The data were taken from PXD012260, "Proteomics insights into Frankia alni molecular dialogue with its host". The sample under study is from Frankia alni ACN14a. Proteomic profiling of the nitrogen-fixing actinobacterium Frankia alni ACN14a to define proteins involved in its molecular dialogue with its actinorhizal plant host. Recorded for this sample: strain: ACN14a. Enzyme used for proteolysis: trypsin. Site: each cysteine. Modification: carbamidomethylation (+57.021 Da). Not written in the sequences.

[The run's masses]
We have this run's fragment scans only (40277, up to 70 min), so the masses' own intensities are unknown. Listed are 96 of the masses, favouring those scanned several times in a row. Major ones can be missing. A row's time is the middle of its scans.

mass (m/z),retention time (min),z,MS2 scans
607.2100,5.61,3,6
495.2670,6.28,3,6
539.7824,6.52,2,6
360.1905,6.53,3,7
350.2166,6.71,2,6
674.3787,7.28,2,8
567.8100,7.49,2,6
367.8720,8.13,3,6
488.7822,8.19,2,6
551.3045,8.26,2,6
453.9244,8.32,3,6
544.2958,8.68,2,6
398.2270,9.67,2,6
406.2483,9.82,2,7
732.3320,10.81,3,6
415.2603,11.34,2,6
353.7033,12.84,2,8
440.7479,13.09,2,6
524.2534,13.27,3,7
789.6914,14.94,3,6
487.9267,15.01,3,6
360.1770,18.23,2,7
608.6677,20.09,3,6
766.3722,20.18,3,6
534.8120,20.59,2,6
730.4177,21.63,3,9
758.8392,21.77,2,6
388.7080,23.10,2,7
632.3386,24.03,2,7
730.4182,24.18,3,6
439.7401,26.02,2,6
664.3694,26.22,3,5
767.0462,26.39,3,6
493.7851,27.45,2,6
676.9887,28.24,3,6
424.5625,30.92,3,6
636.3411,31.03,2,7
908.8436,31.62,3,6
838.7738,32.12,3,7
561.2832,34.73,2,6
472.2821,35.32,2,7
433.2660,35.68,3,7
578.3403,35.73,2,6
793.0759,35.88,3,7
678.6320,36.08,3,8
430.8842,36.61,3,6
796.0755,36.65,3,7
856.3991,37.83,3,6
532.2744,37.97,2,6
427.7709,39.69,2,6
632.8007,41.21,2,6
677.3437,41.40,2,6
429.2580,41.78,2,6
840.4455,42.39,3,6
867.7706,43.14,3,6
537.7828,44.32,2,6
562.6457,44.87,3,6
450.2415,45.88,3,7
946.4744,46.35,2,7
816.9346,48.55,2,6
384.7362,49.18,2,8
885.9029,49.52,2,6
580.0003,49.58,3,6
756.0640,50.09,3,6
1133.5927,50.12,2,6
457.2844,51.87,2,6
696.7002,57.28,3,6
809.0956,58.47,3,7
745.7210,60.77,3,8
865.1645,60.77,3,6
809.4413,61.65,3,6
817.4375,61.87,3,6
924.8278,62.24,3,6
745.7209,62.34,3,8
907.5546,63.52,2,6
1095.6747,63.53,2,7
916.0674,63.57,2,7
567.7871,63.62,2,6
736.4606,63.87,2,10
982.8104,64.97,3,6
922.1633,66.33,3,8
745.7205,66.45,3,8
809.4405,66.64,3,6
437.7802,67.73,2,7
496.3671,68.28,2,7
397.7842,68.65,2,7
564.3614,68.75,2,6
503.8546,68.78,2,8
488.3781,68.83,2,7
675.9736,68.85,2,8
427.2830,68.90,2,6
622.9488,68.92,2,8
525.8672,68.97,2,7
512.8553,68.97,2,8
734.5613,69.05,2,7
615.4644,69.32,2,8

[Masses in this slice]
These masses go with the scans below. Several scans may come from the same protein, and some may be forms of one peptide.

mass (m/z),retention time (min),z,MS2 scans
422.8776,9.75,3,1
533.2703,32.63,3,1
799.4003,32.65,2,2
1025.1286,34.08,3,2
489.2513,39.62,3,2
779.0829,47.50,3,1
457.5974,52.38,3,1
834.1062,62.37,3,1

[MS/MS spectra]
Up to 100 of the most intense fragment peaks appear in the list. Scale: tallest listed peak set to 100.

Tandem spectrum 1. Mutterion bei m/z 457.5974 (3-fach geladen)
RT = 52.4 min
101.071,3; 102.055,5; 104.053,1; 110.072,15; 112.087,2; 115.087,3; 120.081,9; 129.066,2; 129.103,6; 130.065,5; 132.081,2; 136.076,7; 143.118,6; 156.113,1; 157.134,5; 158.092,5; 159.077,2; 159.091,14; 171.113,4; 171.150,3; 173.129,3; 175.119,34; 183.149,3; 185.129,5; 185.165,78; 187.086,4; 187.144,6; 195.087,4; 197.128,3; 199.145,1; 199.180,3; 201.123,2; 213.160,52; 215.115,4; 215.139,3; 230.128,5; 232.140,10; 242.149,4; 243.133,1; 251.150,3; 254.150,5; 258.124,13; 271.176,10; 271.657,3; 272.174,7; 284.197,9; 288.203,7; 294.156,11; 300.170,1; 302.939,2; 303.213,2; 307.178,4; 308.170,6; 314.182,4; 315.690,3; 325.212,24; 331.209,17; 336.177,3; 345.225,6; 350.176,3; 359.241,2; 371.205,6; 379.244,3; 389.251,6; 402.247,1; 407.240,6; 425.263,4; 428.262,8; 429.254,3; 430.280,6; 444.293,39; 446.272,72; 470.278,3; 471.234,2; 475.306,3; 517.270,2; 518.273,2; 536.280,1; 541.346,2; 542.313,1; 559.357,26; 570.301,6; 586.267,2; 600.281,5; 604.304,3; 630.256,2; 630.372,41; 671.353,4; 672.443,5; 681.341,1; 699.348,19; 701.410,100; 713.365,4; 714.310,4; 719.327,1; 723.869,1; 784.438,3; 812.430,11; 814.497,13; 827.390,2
Proposed peptide: VGHLYELLGTLR, confident, 99%
Source protein: HTH-type transcriptional regulator (FRAAL1892, Q0RPI9)
Fragment matches: 175.119 (y1); 288.203 (y2); 389.251 (y3); 446.272 (y4); 559.357 (y5); 672.443 (y6); 294.156 (b3); 407.240 (b4); 570.301 (b5); 699.348 (b6); 350.176 (b6(2+)); 812.430 (b7); 158.092 (y1-NH3); 271.176 (y2-NH3); 428.262 (y4-H2O); 541.346 (y5-H2O); 681.341 (b6-H2O); 129.103 (a2); 379.244 (a4); 671.353 (a6); 784.438 (a7); 308.170 (internal GHL); 471.234 (internal GHLY); 102.055 (imm(E)); 110.072 (imm(H)); 112.087 (imm(R-NH3)); 136.076 (imm(Y))
Further peaks fit a co-eluting peptide: VLAWIVGR [z=2] - 213.160 (b2); 232.140 (y2); 284.197 (b3); 331.209 (y3); 444.293 (y4); 470.278 (b4); 630.372 (y5); 701.410 (y6); 814.497 (y7)

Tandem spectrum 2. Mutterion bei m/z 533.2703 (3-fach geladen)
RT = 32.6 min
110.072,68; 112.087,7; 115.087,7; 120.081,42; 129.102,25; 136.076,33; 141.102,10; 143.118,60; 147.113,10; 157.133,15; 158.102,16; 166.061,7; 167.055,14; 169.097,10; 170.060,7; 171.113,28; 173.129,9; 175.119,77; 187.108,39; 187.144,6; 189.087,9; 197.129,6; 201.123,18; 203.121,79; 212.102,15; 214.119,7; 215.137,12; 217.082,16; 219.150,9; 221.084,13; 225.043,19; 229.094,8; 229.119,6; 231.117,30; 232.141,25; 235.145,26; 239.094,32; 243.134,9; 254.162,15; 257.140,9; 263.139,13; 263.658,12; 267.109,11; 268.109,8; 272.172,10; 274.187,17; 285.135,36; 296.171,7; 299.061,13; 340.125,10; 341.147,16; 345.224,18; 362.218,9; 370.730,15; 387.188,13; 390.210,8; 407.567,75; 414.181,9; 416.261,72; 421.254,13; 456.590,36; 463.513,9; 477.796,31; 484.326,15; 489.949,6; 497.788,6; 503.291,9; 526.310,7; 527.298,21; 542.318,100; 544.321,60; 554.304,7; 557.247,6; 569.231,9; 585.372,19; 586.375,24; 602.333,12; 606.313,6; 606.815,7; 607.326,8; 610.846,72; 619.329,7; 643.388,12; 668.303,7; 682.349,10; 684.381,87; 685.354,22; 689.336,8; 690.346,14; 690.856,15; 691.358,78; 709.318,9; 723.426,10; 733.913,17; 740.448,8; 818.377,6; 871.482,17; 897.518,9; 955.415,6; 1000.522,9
Proposed peptide: GLDTPNEGGNVQAIGR, confident, 99%
Source protein: NADH-quinone oxidoreductase subunit J (nuoJ, Q0RRV9)
Fragment matches: 175.119 (y1); 232.141 (y2); 345.224 (y3); 416.261 (y4); 544.321 (y5); 643.388 (y6); 871.482 (y9); 1000.522 (y10); 606.313 (y12(2+)); 171.113 (b2); 387.188 (b4); 955.415 (b10); 527.298 (y5-NH3); 709.318 (b7-H2O); 143.118 (a2); 229.094 (internal GGN); 341.147 (internal PNE); 569.231 (internal PNEGGN); 112.087 (imm(R-NH3)); 606.815 (y12(2+)+i)

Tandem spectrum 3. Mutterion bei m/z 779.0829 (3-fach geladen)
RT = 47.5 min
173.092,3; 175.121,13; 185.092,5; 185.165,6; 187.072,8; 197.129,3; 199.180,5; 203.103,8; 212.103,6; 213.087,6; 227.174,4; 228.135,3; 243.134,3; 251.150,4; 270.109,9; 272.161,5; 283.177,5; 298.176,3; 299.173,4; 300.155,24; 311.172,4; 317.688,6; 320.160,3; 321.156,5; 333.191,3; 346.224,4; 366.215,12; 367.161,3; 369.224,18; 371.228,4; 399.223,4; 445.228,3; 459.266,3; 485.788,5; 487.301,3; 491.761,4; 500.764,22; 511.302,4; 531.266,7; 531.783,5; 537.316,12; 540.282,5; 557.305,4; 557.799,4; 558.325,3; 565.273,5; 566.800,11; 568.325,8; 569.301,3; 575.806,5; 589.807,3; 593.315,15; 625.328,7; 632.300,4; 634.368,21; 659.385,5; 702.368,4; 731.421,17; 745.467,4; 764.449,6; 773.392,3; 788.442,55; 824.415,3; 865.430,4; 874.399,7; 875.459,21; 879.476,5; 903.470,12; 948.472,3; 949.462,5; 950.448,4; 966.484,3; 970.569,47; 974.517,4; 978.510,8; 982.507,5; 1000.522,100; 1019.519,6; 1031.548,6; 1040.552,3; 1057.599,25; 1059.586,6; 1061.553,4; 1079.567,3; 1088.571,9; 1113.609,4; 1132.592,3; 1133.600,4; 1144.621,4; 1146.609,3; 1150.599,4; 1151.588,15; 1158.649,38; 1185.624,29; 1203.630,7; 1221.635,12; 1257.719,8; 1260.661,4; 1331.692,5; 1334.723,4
Proposed peptide: unidentified
Some peaks fit a peptide that may have been co-isolated: HILFGPVDSGQPGGVSETAAAGLR [z=3] - 175.121 (y1); 251.150 (b2); 487.301 (y5); 511.302 (b4); 568.325 (b5); 659.385 (y7); 764.449 (b7); 875.459 (y9); 879.476 (b8); 1031.548 (y11); 1088.571 (y12); 1151.588 (b11); 1185.624 (y13)

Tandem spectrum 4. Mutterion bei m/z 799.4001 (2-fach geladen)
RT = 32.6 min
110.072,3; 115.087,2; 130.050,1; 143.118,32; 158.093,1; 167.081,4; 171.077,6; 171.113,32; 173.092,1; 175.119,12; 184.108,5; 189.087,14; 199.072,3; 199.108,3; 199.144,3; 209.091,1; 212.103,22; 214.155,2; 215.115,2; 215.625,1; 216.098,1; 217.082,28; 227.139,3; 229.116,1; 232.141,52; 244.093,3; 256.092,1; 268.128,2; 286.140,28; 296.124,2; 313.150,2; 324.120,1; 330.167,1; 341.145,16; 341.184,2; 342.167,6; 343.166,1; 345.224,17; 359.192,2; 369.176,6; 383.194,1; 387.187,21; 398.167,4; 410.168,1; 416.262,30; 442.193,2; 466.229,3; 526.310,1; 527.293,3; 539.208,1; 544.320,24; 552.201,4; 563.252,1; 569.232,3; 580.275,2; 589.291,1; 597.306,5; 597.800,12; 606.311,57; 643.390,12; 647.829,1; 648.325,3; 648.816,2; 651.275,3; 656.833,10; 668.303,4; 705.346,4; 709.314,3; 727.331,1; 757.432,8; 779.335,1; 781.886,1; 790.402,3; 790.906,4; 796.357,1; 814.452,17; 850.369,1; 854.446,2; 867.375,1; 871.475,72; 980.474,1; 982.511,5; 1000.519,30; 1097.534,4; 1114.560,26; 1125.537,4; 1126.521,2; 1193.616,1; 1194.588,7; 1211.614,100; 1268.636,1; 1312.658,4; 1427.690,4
Same neutral mass as scan 2, in a different charge state and at about the same time. Shared peaks include that scan's y2, y3, y4, y5, y6, y9, y10 and y12(2+).
Proposed peptide: GLDTPNEGGNVQAIGR, confident, 99%
Source protein: NADH-quinone oxidoreductase subunit J (nuoJ, Q0RRV9)
Fragment matches: 175.119 (y1); 232.141 (y2); 345.224 (y3); 416.262 (y4); 544.320 (y5); 643.390 (y6); 757.432 (y7); 814.452 (y8); 871.475 (y9); 1000.519 (y10); 1114.560 (y11); 1211.614 (y12); 606.311 (y12(2+)); 1312.658 (y13); 656.833 (y13(2+)); 1427.690 (y14); 171.113 (b2); 286.140 (b3); 387.187 (b4); 727.331 (b7); 158.093 (y1-NH3); 215.115 (y2-NH3); 527.293 (y5-NH3); 854.446 (y9-NH3); 982.511 (y10-H2O); 1097.534 (y11-NH3); 1194.588 (y12-NH3); 597.306 (y12-H2O(2+)); 597.800 (y12-NH3(2+)); 647.829 (y13-H2O(2+)); 648.325 (y13-NH3(2+)); 705.346 (y14-H2O(2+)); 268.128 (b3-H2O); 369.176 (b4-H2O); 466.229 (b5-H2O); 580.275 (b6-H2O); 709.314 (b7-H2O); 143.118 (a2); 359.192 (a4); 790.402 (p-H2O(2+)); 184.108 (internal PN-CO); 189.087 (internal DT-CO); 199.072 (internal DT-H2O); 199.108 (internal TP); 212.103 (internal PN); 216.098 (internal NE-CO); 217.082 (internal DT); 244.093 (internal NE); 313.150 (internal TPN); 330.167 (internal LDT); 341.145 (internal PNE); 398.167 (internal PNEG); 442.193 (internal TPNE); 569.232 (internal PNEGGN); 790.906 (p-H2O(2+)+i)

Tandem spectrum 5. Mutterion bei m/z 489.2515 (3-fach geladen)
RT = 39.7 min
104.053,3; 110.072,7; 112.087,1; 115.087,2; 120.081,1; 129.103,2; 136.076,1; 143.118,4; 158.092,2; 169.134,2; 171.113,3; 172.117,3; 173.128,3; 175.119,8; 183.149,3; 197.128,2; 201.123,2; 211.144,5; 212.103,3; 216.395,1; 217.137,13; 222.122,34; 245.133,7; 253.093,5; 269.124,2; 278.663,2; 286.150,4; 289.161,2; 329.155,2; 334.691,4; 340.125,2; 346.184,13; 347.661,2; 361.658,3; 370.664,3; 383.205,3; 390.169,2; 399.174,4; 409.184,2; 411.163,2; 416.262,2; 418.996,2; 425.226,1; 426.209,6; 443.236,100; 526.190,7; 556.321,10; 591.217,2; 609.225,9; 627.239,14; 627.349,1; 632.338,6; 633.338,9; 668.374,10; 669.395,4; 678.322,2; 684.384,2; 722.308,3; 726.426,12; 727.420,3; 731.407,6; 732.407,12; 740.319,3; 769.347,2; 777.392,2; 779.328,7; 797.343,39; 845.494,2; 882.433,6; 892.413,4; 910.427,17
Proposed peptide: HDSADTLGLLPGGGR, confident, 99%
Source protein: NADH-quinone oxidoreductase subunit J (nuoJ, Q0RRV9)
Fragment matches: 175.119 (y1); 289.161 (y3); 346.184 (y4); 443.236 (y5); 222.122 (y5(2+)); 556.321 (y6); 278.663 (y6(2+)); 726.426 (y8); 253.093 (b2); 340.125 (b3); 411.163 (b4); 526.190 (b5); 627.239 (b6); 740.319 (b7); 370.664 (b7(2+)); 797.343 (b8); 399.174 (b8(2+)); 910.427 (b9); 158.092 (y1-NH3); 329.155 (y4-NH3); 426.209 (y5-NH3); 609.225 (b6-H2O); 722.308 (b7-H2O); 361.658 (b7-H2O(2+)); 779.328 (b8-H2O); 390.169 (b8-H2O(2+)); 892.413 (b9-H2O); 769.347 (a8); 882.433 (a9); 143.118 (internal LG-CO); 171.113 (internal LG); 183.149 (internal LP-CO); 211.144 (internal LP); 212.103 (internal PGG); 269.124 (internal PGGG); 110.072 (imm(H)); 112.087 (imm(R-NH3))

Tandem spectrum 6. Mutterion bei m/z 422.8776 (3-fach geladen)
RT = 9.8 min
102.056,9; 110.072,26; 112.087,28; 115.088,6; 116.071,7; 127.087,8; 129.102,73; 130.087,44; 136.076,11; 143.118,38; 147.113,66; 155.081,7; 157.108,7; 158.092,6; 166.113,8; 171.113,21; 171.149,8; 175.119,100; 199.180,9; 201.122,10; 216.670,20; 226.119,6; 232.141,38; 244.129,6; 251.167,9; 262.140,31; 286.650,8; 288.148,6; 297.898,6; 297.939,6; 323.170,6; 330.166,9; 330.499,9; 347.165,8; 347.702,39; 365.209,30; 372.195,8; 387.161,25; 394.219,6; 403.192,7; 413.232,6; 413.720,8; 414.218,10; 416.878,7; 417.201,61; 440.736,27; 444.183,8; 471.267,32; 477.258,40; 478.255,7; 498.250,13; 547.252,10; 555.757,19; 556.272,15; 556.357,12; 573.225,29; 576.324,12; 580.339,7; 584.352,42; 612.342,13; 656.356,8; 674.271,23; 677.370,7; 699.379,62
Proposed peptide: RDDGETVYRR, confident, 99%
Source protein: Metal uptake regulation protein (FRAAL0074, Q0RUI3)
Fragment matches: 175.119 (y1); 166.113 (y2(2+)); 347.702 (y5(2+)); 440.736 (y7(2+)); 498.250 (y8(2+)); 555.757 (y9(2+)); 387.161 (b3); 444.183 (b4); 573.225 (b5); 674.271 (b6); 157.108 (y1-H2O); 158.092 (y1-NH3); 477.258 (y3-NH3); 576.324 (y4-NH3); 677.370 (y5-NH3); 547.252 (y9-NH3(2+)); 416.878 (p-H2O(3+)); 417.201 (p-NH3(3+)); 330.166 (internal ETV); 102.056 (imm(E)); 112.087 (imm(R-NH3)); 136.076 (imm(Y))

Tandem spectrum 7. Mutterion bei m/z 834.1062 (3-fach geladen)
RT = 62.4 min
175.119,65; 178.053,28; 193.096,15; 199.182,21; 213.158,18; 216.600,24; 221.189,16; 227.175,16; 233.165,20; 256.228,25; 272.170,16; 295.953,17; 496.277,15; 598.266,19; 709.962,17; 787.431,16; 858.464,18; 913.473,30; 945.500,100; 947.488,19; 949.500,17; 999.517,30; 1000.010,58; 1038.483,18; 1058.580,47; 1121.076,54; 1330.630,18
Proposed peptide: no reliable match

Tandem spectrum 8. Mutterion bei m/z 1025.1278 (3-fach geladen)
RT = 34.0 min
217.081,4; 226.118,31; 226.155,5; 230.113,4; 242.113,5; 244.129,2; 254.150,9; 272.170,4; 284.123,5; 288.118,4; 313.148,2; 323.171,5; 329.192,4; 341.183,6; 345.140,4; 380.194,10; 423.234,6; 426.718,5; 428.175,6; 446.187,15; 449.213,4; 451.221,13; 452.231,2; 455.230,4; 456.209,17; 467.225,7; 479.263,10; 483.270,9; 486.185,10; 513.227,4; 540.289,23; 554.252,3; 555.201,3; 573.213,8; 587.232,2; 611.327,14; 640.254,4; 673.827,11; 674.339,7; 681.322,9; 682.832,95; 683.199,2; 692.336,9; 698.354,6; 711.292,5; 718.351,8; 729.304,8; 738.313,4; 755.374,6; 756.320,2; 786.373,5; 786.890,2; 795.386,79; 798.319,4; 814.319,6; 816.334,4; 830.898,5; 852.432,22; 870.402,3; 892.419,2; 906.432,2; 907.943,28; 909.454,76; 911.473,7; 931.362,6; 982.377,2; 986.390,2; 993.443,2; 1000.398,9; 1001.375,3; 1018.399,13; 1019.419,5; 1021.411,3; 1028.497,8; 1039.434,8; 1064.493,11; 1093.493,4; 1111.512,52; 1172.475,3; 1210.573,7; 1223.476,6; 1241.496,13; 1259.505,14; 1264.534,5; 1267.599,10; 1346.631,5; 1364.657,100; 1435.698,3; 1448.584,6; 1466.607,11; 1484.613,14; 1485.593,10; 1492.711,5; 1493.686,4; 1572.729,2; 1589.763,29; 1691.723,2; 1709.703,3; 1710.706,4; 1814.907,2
Proposed peptide: SAADTPDASDSPGSPGAPGAPGVSDGPGSAGPGGPR, confident, 99%
Source protein: NADH-quinone oxidoreductase subunit J (nuoJ, Q0RRV9)
Fragment matches: 272.170 (y2); 329.192 (y3); 483.270 (y5); 540.289 (y6); 611.327 (y7); 698.354 (y8); 755.374 (y9); 852.432 (y10); 426.718 (y10(2+)); 909.454 (y11); 455.230 (y11(2+)); 1111.512 (y13); 1210.573 (y14); 1267.599 (y15); 1364.657 (y16); 682.832 (y16(2+)); 1435.698 (y17); 718.351 (y17(2+)); 1492.711 (y18); 1589.763 (y19); 795.386 (y19(2+)); 830.898 (y20(2+)); 907.943 (y22(2+)); 1028.497 (y25(2+)); 1493.686 (y35(2+)); 230.113 (b3); 345.140 (b4); 446.187 (b5); 729.304 (b8); 816.334 (b9); 931.362 (b10); 1018.399 (b11); 1172.475 (b13); 1259.505 (b14); 1484.613 (b17); 1709.703 (b20); 681.322 (y8-NH3); 892.419 (y11-NH3); 1093.493 (y13-H2O); 1346.631 (y16-H2O); 673.827 (y16-H2O(2+)); 1572.729 (y19-NH3); 786.373 (y19-H2O(2+)); 428.175 (b5-H2O); 640.254 (b7-H2O); 711.292 (b8-H2O); 798.319 (b9-H2O); 1000.398 (b11-H2O); 1241.496 (b14-H2O); 1466.607 (b17-H2O); 1691.723 (b20-H2O); 217.081 (internal DT); 226.118 (internal PGA); 242.113 (internal SPG); 244.129 (internal GVS); 254.150 (internal PGV); 284.123 (internal PDA); 288.118 (internal ADT); 313.148 (internal SPGA); 323.171 (internal PGAP); 341.183 (internal PGVS); 380.194 (internal PGAPG); 456.209 (internal PGVSD); 467.225 (internal PGSPGA); 479.263 (internal PGAPGV); 486.185 (internal PDASD); 513.227 (internal PGVSDG); 573.213 (internal PDASDS); 1710.706 (b20+i)

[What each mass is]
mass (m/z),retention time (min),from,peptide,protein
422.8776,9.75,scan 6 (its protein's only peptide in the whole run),RDDGETVYRR,Metal uptake regulation protein (Q0RUI3) (rests on one peptide)
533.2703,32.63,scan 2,GLDTPNEGGNVQAIGR,nuoJ
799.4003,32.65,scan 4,GLDTPNEGGNVQAIGR,nuoJ
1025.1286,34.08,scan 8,SAADTPDASDSPGSPGAPGAPGVSDGPGSAGPGGPR,nuoJ
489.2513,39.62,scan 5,HDSADTLGLLPGGGR,nuoJ
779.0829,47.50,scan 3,no label,-
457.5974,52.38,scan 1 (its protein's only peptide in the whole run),VGHLYELLGTLR,HTH-type transcriptional regulator (Q0RPI9) (rests on one peptide)
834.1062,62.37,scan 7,no label,-

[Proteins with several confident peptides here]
- Scans 2, 4, 5 and 8: 3 peptides of NADH-quinone oxidoreductase subunit J (nuoJ, Q0RRV9). These scans cover residues 138-153, 219-233 and 260-295 of its 358 residues.